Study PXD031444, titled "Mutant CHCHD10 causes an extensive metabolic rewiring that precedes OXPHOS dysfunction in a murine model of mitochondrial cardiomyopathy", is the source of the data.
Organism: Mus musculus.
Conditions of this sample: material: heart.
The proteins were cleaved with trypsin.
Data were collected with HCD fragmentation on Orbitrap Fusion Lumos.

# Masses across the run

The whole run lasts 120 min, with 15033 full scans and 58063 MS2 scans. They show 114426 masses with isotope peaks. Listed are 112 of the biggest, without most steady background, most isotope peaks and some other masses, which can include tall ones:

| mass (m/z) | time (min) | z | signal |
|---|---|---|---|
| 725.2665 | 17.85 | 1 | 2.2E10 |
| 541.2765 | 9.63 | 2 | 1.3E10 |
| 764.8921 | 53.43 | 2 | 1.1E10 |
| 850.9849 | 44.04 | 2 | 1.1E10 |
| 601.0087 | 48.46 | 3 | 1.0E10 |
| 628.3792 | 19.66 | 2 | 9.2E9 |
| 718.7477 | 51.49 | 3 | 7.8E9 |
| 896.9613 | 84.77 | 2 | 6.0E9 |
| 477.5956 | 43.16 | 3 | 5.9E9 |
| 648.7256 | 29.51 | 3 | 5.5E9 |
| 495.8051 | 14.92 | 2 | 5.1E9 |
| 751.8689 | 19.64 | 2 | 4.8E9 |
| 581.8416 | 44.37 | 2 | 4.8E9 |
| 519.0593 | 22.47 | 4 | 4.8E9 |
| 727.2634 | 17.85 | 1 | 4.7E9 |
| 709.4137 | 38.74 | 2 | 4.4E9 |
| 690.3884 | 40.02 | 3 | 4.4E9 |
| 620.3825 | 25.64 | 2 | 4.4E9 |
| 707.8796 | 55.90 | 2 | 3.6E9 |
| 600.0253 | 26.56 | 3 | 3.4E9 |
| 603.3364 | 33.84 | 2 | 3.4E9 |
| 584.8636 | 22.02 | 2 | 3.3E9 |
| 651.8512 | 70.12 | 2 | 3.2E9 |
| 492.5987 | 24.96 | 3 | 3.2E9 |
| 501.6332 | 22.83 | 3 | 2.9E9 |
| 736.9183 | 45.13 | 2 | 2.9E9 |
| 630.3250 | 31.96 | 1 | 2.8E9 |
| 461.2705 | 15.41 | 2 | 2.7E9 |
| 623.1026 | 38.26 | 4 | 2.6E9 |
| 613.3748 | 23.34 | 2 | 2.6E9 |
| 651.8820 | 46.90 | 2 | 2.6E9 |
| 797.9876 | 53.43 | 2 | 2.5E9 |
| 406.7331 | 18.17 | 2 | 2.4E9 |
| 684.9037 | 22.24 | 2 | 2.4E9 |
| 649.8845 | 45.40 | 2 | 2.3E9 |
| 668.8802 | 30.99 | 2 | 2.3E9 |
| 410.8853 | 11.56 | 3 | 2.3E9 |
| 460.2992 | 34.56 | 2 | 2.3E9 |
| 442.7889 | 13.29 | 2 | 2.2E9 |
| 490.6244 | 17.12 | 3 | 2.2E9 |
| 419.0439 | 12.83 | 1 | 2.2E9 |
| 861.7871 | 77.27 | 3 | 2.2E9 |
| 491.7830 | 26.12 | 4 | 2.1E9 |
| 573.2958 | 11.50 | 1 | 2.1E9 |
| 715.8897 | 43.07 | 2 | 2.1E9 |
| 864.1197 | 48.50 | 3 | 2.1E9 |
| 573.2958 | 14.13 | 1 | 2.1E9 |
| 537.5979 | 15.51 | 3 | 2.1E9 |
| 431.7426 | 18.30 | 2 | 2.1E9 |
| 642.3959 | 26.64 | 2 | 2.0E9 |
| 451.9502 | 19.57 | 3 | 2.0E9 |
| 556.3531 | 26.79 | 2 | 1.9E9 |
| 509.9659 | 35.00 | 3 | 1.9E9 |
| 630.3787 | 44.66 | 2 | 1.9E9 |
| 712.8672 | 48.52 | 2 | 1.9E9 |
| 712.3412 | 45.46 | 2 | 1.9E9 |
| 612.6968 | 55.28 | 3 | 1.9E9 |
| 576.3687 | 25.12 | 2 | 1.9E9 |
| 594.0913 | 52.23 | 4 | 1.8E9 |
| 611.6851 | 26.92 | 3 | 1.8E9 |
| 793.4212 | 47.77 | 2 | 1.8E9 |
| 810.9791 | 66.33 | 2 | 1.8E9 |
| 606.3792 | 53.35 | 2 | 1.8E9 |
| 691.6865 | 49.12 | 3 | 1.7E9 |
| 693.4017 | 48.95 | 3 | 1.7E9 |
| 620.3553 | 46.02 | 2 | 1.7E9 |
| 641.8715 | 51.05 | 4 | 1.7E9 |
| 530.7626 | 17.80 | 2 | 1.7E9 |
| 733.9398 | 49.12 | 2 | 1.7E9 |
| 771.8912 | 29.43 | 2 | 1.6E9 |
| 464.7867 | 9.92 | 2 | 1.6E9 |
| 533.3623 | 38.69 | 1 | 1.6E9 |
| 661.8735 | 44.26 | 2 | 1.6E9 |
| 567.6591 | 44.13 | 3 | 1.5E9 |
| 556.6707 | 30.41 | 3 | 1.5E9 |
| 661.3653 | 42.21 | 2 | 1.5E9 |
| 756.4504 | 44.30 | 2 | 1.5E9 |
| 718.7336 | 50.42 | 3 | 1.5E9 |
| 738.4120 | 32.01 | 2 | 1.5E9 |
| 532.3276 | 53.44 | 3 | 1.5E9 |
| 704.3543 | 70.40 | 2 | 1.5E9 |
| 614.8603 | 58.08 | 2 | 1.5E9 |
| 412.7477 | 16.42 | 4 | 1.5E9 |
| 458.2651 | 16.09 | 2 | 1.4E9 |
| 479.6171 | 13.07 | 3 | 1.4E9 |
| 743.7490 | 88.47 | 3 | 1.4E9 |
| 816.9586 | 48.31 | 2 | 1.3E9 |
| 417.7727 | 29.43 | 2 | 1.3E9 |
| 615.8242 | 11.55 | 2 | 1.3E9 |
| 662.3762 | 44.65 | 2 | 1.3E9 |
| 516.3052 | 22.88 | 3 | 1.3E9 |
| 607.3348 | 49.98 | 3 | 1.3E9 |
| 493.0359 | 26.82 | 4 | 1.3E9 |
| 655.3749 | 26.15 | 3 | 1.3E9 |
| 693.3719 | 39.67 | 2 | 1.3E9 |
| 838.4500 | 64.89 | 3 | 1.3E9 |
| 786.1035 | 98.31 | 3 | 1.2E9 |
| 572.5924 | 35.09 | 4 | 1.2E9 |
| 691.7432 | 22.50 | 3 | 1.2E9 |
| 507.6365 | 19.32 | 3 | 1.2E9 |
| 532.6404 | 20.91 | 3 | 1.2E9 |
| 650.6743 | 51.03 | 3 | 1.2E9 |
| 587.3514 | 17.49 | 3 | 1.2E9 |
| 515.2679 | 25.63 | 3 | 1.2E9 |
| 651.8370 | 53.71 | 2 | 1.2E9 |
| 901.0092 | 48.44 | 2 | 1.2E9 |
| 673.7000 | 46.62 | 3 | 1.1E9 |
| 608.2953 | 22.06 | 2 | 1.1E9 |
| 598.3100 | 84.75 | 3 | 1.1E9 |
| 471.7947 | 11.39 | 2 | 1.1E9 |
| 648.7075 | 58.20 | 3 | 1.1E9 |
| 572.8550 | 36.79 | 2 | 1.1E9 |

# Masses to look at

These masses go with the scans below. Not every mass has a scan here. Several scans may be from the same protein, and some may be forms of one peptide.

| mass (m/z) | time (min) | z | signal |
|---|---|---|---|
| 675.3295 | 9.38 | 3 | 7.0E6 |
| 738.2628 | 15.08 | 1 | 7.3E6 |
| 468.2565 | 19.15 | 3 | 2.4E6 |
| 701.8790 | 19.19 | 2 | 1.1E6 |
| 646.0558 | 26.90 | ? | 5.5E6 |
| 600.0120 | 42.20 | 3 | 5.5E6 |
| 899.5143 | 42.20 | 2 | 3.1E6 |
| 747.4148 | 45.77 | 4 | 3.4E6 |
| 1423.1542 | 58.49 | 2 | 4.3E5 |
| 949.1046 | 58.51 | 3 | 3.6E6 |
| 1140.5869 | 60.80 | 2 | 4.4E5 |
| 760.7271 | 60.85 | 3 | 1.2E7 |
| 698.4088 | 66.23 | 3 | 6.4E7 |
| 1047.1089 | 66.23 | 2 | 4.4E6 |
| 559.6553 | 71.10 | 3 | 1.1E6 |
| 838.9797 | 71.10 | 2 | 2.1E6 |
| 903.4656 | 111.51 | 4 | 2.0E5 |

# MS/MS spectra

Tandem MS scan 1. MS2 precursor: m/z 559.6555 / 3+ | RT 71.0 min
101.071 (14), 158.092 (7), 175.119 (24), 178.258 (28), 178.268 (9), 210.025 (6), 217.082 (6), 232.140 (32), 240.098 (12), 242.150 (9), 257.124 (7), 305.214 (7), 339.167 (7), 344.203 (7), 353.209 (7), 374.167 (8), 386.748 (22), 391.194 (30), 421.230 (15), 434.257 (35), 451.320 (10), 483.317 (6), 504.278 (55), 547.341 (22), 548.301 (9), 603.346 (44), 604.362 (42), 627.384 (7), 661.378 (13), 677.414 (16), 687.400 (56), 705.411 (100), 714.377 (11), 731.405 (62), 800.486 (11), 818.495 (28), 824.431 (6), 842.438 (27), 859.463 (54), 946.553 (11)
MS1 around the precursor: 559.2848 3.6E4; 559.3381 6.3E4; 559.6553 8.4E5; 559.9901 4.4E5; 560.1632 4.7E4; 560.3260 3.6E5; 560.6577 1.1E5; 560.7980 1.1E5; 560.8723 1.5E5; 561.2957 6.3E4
Interpreted peaks: 101.071 is imm(Q); 158.092 is y1-NH3; 175.119 is y1; 217.082 is internal SE; 242.150 is internal IQ; 257.124 is internal QQ; 305.214 is tag ion; 374.167 is y3-NH3; 391.194 is y3; 421.230 is y7-H2O++; 434.257 is b1; 504.278 is y4; 547.341 is b2; 603.346 is y5; 604.362 is b3; 677.414 is a4; 687.400 is b4-H2O; 705.411 is b4; 714.377 is y6-NH3; 731.405 is y6; 800.486 is b5-H2O; 818.495 is b5; 842.438 is y7-NH3; 859.463 is y7; 946.553 is b6
Proposed sequence: [TMTpro]-ELGTIQQVISER
Probability: 99%
Other contenders: none
Source protein: Collagen alpha-3(VI) chain (Col6a3, E9PWQ3)

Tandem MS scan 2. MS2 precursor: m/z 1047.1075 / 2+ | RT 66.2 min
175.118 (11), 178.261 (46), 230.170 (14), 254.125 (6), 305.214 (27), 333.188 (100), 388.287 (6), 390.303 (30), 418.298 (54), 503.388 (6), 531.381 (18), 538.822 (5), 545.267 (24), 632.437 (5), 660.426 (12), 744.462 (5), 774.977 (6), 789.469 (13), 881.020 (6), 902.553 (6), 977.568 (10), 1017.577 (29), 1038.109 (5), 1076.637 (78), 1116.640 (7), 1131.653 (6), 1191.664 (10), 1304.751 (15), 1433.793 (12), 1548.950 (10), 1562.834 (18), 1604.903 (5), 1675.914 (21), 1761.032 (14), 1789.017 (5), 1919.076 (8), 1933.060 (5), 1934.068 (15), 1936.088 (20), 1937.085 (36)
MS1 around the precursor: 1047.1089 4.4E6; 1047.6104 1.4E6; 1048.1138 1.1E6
Interpreted peaks: 175.118 is y1; 305.214 is tag ion; 333.188 is y3; 390.303 is a1; 418.298 is b1; 503.388 is a2; 531.381 is b2; 538.822 is y7++; 545.267 is y5; 632.437 is a3; 660.426 is b3; 774.977 is b8++; 789.469 is b4; 881.020 is b10++; 902.553 is b5; 977.568 is y6; 1017.577 is b6; 1038.109 is precursor-H2O++; 1076.637 is y7; 1116.640 is b7; 1191.664 is y8; 1304.751 is y9; 1433.793 is y10; 1548.950 is b8; 1562.834 is y11; 1675.914 is y12; 1761.032 is b10
Proposed sequence: [TMTpro]-IIEELDVK[TMTpro]PDGTR
Probability: 99%
Other contenders: none
Source protein: Collagen alpha-3(VI) chain (Col6a3, E9PWQ3)

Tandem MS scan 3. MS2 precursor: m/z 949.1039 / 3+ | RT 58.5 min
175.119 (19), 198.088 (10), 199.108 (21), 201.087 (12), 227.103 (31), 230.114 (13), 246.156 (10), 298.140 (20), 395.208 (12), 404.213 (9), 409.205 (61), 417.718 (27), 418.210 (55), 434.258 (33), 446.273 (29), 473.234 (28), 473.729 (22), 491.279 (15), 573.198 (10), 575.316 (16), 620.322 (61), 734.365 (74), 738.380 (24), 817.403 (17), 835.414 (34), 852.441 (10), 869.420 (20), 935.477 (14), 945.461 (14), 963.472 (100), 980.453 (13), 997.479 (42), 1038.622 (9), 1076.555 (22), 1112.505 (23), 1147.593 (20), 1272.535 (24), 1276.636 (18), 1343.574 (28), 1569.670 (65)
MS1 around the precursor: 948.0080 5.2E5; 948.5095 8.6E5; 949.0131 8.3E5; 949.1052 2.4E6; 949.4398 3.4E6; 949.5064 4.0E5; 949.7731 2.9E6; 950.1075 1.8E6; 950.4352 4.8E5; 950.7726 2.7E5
Interpreted peaks: 175.119 is y1; 199.108 is internal EP-CO; 201.087 is internal AE; 227.103 is internal EP; 230.114 is internal TQ; 246.156 is y2; 298.140 is internal AEP; 434.258 is b1; 446.273 is y4; 491.279 is b2; 573.198 is internal PEAC[Carbamidomethyl]D; 575.316 is y5; 620.322 is b3; 734.365 is b4; 738.380 is y6; 817.403 is b5-H2O; 835.414 is b5; 869.420 is y7; 935.477 is a6; 945.461 is b6-H2O; 963.472 is b6; 980.453 is y8-NH3; 997.479 is y8; 1076.555 is b7; 1112.505 is y9; 1147.593 is b8; 1272.535 is y10; 1276.636 is b9; 1343.574 is y11; 1569.670 is y13
Proposed sequence: [TMTpro]-EGENTQIAEPEAC[Carbamidomethyl]DQMYESLAR
Probability: 99%
Other contenders: none
Source protein: Ubiquinol-cytochrome c reductase complex assembly factor 2 (Uqcc2, Q9CQY6)

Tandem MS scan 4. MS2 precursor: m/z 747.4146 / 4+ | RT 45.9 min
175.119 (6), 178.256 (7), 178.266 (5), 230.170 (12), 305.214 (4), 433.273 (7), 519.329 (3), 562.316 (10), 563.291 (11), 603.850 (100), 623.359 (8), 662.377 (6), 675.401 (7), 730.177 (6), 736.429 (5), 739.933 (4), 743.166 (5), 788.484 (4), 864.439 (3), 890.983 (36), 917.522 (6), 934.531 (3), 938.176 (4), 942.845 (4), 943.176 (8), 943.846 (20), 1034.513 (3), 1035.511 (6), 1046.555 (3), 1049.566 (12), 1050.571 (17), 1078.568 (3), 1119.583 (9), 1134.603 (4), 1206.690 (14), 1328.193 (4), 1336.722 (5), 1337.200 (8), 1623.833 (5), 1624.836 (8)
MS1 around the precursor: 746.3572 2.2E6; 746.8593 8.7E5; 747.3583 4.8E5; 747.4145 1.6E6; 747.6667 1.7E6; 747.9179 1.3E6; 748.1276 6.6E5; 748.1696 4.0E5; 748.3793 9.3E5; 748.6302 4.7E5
Interpreted peaks: 175.119 is y1; 305.214 is tag ion; 433.273 is b1; 562.316 is b2; 563.291 is y5; 603.850 is y8++; 623.359 is y12+++; 662.377 is internal DGK[TMTpro]G; 675.401 is b3; 743.166 is precursor-NH3++++; 788.484 is b4; 890.983 is b11++; 917.522 is b5; 934.531 is y12++; 938.176 is b18+++; 1119.583 is b7; 1206.690 is y8
Proposed sequence: [TMTpro]-QEILESDGK[TMTpro]GDPNK[TMTpro]PSGFR
Probability: 99%
Other contenders: none
Source protein: PDZ and LIM domain protein 1 (Pdlim1, O70400)

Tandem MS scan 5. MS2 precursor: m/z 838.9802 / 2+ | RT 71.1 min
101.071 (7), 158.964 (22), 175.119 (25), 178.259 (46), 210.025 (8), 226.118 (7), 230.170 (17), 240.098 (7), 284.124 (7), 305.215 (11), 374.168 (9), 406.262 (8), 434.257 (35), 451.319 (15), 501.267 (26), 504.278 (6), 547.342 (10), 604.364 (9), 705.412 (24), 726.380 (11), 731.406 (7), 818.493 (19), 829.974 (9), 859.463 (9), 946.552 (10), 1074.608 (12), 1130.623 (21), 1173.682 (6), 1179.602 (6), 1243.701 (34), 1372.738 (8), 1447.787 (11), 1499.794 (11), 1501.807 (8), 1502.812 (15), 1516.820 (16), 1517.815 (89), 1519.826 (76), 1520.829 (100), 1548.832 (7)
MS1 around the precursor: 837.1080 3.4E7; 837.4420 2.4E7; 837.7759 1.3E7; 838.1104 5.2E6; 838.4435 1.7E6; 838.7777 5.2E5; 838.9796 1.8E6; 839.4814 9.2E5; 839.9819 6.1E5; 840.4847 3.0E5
Same neutral mass as scan 1, in a different charge state and at about the same time. Recurring here: scan 1's b3, b4, b5, b6, y1, y4, y6 and y7.
Interpreted peaks: 101.071 is imm(Q); 175.119 is y1; 305.215 is tag ion; 374.168 is y3-NH3; 406.262 is a1; 434.257 is b1; 504.278 is y4; 547.342 is b2; 604.364 is b3; 705.412 is b4; 731.406 is y6; 818.493 is b5; 829.974 is precursor-H2O++; 859.463 is y7; 946.552 is b6; 1074.608 is b7; 1130.623 is y10; 1173.682 is b8; 1243.701 is y11
Proposed sequence: [TMTpro]-ELGTIQQVISER
Probability: 99%
Other contenders: none
Source protein: Collagen alpha-3(VI) chain (Col6a3, E9PWQ3)

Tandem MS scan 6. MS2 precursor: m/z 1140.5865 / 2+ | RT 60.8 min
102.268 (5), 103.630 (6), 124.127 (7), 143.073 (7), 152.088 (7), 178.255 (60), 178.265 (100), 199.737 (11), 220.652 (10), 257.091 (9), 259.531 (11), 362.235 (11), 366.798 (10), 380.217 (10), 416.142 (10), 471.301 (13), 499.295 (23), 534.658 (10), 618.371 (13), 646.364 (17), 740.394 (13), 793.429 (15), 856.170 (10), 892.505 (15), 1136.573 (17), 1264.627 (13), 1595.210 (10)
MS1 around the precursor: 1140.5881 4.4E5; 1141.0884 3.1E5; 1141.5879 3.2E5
Interpreted peaks: 362.235 is b1; 471.301 is a2; 499.295 is b2; 618.371 is a3; 646.364 is b3; 740.394 is y3; 793.429 is b4; 892.505 is b5; 1136.573 is b7; 1264.627 is b8
Proposed sequence: [TMTpro]-GHFFVEDQIYC[Carbamidomethyl]EK[TMTpro]
Probability: 99%
Other contenders: none
Source protein: PDZ and LIM domain protein 1 (Pdlim1, O70400)

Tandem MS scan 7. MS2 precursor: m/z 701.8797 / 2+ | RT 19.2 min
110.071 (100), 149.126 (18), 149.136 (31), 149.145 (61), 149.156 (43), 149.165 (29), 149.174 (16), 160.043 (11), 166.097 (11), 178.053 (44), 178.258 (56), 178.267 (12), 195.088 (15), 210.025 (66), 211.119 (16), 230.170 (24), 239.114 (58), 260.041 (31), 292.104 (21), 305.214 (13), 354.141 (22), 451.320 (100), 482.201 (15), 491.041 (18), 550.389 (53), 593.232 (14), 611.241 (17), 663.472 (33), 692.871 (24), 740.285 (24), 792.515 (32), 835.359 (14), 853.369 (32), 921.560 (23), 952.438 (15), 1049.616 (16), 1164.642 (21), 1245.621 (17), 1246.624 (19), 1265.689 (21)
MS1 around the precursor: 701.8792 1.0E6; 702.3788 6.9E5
Interpreted peaks: 110.071 is imm(H); 211.119 is a2; 239.114 is b2; 305.214 is tag ion; 354.141 is b3; 451.320 is y1; 482.201 is b4; 550.389 is y2; 593.232 is b5-H2O; 611.241 is b5; 663.472 is y3; 692.871 is precursor-H2O++; 740.285 is b6; 792.515 is y4; 835.359 is b7-H2O; 853.369 is b7; 921.560 is y5; 952.438 is b8; 1049.616 is y6; 1164.642 is y7; 1265.689 is y8
Proposed sequence: HTDQEELVK[TMTpro]
Probability: 99%
Other contenders: none
Source protein: Collagen alpha-3(VI) chain (Col6a3, E9PWQ3)

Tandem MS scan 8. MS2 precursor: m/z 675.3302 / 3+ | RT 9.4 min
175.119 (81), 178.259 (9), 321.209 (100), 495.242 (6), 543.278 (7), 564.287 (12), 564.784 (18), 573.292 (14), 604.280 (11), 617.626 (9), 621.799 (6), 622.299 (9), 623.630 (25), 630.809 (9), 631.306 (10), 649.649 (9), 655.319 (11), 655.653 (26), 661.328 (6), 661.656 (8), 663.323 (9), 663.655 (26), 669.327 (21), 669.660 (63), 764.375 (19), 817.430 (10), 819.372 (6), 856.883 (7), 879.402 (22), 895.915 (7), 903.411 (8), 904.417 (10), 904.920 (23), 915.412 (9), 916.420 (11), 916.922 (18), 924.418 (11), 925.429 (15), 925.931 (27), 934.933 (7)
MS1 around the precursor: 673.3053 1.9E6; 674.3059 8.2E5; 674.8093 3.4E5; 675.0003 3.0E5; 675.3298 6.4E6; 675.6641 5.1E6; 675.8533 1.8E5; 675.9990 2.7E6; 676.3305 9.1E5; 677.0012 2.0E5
Interpreted peaks: 175.119 is y1; 564.287 is y11-H2O++; 564.784 is y11-NH3++; 573.292 is y11++; 604.280 is b9++; 621.799 is y12-H2O++; 622.299 is y12-NH3++; 630.809 is y12++; 631.306 is y12++ isotope; 669.327 is precursor-H2O+++; 669.660 is precursor-NH3+++; 764.375 is b5; 817.430 is y8; 879.402 is b6; 916.922 is b16-NH3++; 925.429 is b16++; 925.931 is b16++ isotope
Proposed sequence: [TMTpro]-GETGDDGRDGVGSEGRR
Probability: 90%
Other contenders: none
Source protein: Collagen alpha-3(VI) chain (Col6a3, E9PWQ3)

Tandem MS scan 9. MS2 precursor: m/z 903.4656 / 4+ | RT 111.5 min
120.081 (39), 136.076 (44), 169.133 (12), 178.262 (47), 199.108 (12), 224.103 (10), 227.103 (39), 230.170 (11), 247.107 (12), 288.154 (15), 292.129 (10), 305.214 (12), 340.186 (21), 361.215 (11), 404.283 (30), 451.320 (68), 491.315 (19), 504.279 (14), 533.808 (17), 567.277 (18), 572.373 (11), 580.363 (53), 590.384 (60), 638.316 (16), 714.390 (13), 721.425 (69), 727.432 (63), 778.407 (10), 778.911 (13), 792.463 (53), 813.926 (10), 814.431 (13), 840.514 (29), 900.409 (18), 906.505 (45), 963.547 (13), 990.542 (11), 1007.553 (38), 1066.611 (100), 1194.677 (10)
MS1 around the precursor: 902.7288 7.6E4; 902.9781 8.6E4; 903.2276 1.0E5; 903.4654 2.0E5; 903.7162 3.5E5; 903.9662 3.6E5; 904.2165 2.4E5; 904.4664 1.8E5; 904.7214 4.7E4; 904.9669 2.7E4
Interpreted peaks: 120.081 is imm(F); 136.076 is imm(Y); 199.108 is internal TP; 227.103 is internal PE; 292.129 is internal YQ; 305.214 is tag ion; 340.186 is internal PEL; 404.283 is b1; 451.320 is y1; 491.315 is b2; 533.808 is y6++; 567.277 is internal PSGPVE; 572.373 is b3-H2O; 580.363 is y2; 590.384 is b3; 721.425 is b4; 727.432 is y3; 792.463 is b5; 840.514 is y4; 906.505 is b6; 1007.553 is b7; 1066.611 is y6; 1194.677 is y7
Proposed sequence: [TMTpro]-VSVMANTPSGPVEAFDFAEYQPELFEK[TMTpro]
Probability: 99%
Other contenders: none
Source protein: Collagen alpha-3(VI) chain (Col6a3, E9PWQ3)

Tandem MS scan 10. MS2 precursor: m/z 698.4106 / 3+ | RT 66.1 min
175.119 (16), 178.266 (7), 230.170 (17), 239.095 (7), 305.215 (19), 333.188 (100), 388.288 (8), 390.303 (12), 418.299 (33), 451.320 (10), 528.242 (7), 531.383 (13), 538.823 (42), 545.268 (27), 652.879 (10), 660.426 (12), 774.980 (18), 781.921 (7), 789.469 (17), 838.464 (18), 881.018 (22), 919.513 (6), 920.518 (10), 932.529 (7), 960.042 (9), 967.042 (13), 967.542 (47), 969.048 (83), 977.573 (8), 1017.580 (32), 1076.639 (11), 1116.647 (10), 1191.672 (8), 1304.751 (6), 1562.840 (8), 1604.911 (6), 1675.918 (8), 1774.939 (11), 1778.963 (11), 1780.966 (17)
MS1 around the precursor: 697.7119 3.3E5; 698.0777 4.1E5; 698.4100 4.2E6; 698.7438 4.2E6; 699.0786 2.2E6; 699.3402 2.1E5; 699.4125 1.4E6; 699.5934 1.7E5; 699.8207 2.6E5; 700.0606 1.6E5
The same neutral mass as scan 2, at another charge and at about the same time. Recurring here: scan 2's y5, y6, y7, y7++, y8, y9, y11 and y12.
Interpreted peaks: 175.119 is y1; 305.215 is tag ion; 333.188 is y3; 390.303 is a1; 418.299 is b1; 528.242 is y5-NH3; 531.383 is b2; 538.823 is y7++; 545.268 is y5; 652.879 is y9++; 660.426 is b3; 774.980 is b8++; 781.921 is y11++; 789.469 is b4; 838.464 is y12++; 881.018 is b10++; 977.573 is y6; 1017.580 is b6; 1076.639 is y7; 1116.647 is b7; 1191.672 is y8; 1304.751 is y9; 1562.840 is y11; 1675.918 is y12
Proposed sequence: [TMTpro]-IIEELDVK[TMTpro]PDGTR
Probability: 99%
Other contenders: none
Source protein: Collagen alpha-3(VI) chain (Col6a3, E9PWQ3)

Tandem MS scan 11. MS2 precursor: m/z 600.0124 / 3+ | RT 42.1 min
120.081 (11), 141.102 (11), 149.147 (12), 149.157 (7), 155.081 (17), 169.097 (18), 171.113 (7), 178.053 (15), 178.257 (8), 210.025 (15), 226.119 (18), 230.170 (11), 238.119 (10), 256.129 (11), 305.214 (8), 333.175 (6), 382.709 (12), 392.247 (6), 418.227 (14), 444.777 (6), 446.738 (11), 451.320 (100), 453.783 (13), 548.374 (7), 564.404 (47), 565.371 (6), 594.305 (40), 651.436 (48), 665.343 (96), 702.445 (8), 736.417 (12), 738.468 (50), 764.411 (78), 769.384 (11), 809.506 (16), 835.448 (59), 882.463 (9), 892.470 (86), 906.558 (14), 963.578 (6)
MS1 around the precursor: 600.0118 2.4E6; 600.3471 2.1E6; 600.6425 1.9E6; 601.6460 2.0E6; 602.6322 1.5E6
Interpreted peaks: 141.102 is internal PA-CO; 155.081 is internal GP; 169.097 is internal PA; 171.113 is internal AV; 226.119 is internal AGP; 238.119 is internal PAS-H2O; 256.129 is internal PAS; 305.214 is tag ion; 392.247 is b1; 444.777 is y6-H2O++; 451.320 is y1; 453.783 is y6++; 564.404 is y2; 594.305 is b3; 651.436 is y3; 665.343 is b4; 736.417 is a5; 738.468 is y4; 764.411 is b5; 809.506 is y5; 835.448 is b6; 892.470 is b7; 906.558 is y6; 963.578 is y7
Proposed sequence: [TMTpro]-SSDAVAGPASSLK[TMTpro]
Probability: 99%
Other contenders: none
Source protein: Collagen alpha-3(VI) chain (Col6a3, E9PWQ3)

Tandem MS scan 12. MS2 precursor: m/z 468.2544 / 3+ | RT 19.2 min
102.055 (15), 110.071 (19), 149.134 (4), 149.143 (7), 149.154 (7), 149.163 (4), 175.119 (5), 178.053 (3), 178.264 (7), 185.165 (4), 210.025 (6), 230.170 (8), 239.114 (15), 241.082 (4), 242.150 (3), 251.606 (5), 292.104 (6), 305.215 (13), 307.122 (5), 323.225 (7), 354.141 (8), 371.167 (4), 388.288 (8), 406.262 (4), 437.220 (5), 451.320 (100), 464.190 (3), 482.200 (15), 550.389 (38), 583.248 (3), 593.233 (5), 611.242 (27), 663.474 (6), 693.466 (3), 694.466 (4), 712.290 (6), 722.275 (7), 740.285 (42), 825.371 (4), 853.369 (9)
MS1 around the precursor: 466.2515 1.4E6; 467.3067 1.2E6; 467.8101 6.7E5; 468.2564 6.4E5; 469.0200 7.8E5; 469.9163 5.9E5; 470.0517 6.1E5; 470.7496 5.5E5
Same neutral mass as scan 7, at another charge and at about the same time. Recurring here: that scan's b3, b4, b5, b6, b7, y1, y2 and y3.
Interpreted peaks: 102.055 is imm(E); 110.071 is imm(H); 239.114 is b2; 305.215 is tag ion; 354.141 is b3; 451.320 is y1; 464.190 is b4-H2O; 482.200 is b4; 550.389 is y2; 583.248 is a5; 593.233 is b5-H2O; 611.242 is b5; 663.474 is y3; 712.290 is a6; 722.275 is b6-H2O; 740.285 is b6; 825.371 is a7; 853.369 is b7
Proposed sequence: HTDQEELVK[TMTpro]
Probability: 99%
Other contenders: none
Source protein: Collagen alpha-3(VI) chain (Col6a3, E9PWQ3)

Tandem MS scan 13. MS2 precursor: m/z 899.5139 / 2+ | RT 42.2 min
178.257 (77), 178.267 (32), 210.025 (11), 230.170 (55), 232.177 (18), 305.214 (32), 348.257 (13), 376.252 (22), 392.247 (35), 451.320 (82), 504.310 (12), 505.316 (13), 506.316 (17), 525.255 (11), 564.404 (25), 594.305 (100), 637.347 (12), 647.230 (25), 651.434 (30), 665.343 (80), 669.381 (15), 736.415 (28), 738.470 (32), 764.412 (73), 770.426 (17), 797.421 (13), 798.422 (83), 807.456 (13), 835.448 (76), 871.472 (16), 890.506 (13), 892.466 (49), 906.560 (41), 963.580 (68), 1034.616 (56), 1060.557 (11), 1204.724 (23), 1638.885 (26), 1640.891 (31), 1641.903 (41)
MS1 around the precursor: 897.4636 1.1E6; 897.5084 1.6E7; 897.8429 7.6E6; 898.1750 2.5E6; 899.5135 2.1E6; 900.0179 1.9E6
The same neutral mass as scan 11, in a different charge state and at about the same time. The peaks in common include scan 11's b6, b7, y1, y2, y3, y4, y6 and y7.
Interpreted peaks: 305.214 is tag ion; 392.247 is b1; 451.320 is y1; 564.404 is y2; 594.305 is b3; 637.347 is a4; 651.434 is y3; 665.343 is b4; 736.415 is a5; 738.470 is y4; 764.412 is b5; 807.456 is a6; 835.448 is b6; 890.506 is precursor-H2O++; 892.466 is b7; 906.560 is y6; 963.580 is y7; 1034.616 is y8; 1060.557 is b9; 1204.724 is y10
Proposed sequence: [TMTpro]-SSDAVAGPASSLK[TMTpro]
Probability: 99%
Other contenders: none
Source protein: Collagen alpha-3(VI) chain (Col6a3, E9PWQ3)

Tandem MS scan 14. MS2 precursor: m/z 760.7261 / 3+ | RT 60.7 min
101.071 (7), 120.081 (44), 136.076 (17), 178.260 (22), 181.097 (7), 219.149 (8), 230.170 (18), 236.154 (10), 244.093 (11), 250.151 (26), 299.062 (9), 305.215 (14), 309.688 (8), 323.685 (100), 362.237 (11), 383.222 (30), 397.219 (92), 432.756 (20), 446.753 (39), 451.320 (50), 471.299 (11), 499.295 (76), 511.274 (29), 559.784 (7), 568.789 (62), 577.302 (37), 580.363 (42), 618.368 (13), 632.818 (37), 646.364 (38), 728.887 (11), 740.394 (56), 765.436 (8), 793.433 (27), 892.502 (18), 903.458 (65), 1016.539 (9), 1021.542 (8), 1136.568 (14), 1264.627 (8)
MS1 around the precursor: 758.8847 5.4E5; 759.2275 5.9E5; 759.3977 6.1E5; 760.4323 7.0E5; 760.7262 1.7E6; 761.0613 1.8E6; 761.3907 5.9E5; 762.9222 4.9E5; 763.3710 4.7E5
Same neutral mass as scan 6, in a different charge state and at about the same time. The peaks in common include scan 6's b1, b2, b3, b4, b5, b7, b8 and y3.
Interpreted peaks: 101.071 is imm(Q); 120.081 is imm(F); 136.076 is imm(Y); 244.093 is internal DQ; 250.151 is b2++; 305.215 is tag ion; 323.685 is b3++; 362.237 is b1; 397.219 is b4++; 446.753 is b5++; 451.320 is y1; 471.299 is a2; 499.295 is b2; 511.274 is b6++; 559.784 is b7-H2O++; 568.789 is b7++; 580.363 is y2; 618.368 is a3; 632.818 is b8++; 646.364 is b3; 740.394 is y3; 765.436 is a4; 793.433 is b4; 892.502 is b5; 903.458 is y4; 1016.539 is y5; 1021.542 is b6; 1136.568 is b7; 1264.627 is b8
Proposed sequence: [TMTpro]-GHFFVEDQIYC[Carbamidomethyl]EK[TMTpro]
Probability: 99%
Other contenders: none
Source protein: PDZ and LIM domain protein 1 (Pdlim1, O70400)

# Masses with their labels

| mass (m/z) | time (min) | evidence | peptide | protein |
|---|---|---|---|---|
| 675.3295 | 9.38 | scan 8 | [TMTpro]-GETGDDGRDGVGSEGRR | Col6a3 |
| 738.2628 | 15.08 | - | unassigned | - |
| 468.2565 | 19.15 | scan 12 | HTDQEELVK[TMTpro] | Col6a3 |
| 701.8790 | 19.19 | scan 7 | HTDQEELVK[TMTpro] | Col6a3 |
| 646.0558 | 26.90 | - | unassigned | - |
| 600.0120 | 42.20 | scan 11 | [TMTpro]-SSDAVAGPASSLK[TMTpro] | Col6a3 |
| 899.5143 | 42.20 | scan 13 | [TMTpro]-SSDAVAGPASSLK[TMTpro] | Col6a3 |
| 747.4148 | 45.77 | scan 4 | [TMTpro]-QEILESDGK[TMTpro]GDPNK[TMTpro]PSGFR | Pdlim1 |
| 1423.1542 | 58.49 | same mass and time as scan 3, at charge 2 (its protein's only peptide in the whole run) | [TMTpro]-EGENTQIAEPEAC[Carbamidomethyl]DQMYESLAR | Uqcc2 (rests on one peptide) |
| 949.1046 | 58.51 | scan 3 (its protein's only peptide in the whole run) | [TMTpro]-EGENTQIAEPEAC[Carbamidomethyl]DQMYESLAR | Uqcc2 (rests on one peptide) |
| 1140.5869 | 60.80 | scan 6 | [TMTpro]-GHFFVEDQIYC[Carbamidomethyl]EK[TMTpro] | Pdlim1 |
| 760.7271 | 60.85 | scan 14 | [TMTpro]-GHFFVEDQIYC[Carbamidomethyl]EK[TMTpro] | Pdlim1 |
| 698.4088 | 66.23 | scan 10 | [TMTpro]-IIEELDVK[TMTpro]PDGTR | Col6a3 |
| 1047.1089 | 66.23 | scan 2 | [TMTpro]-IIEELDVK[TMTpro]PDGTR | Col6a3 |
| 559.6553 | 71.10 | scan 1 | [TMTpro]-ELGTIQQVISER | Col6a3 |
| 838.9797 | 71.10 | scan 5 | [TMTpro]-ELGTIQQVISER | Col6a3 |
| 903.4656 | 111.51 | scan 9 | [TMTpro]-VSVMANTPSGPVEAFDFAEYQPELFEK[TMTpro] | Col6a3 |

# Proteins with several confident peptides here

- Scans 1, 2, 5, 7, 8, 9, 10, 11, 12 and 13: 6 peptides of Collagen alpha-3(VI) chain (Col6a3, E9PWQ3). These scans cover residues 861-873, 951-963, 1190-1201, 1369-1377, 1884-1910 and 2288-2304 of its 3284 residues.
- Scans 4, 6 and 14: 2 peptides of PDZ and LIM domain protein 1 (Pdlim1, O70400). These scans cover residues 218-236 and 295-307 of its 327 residues.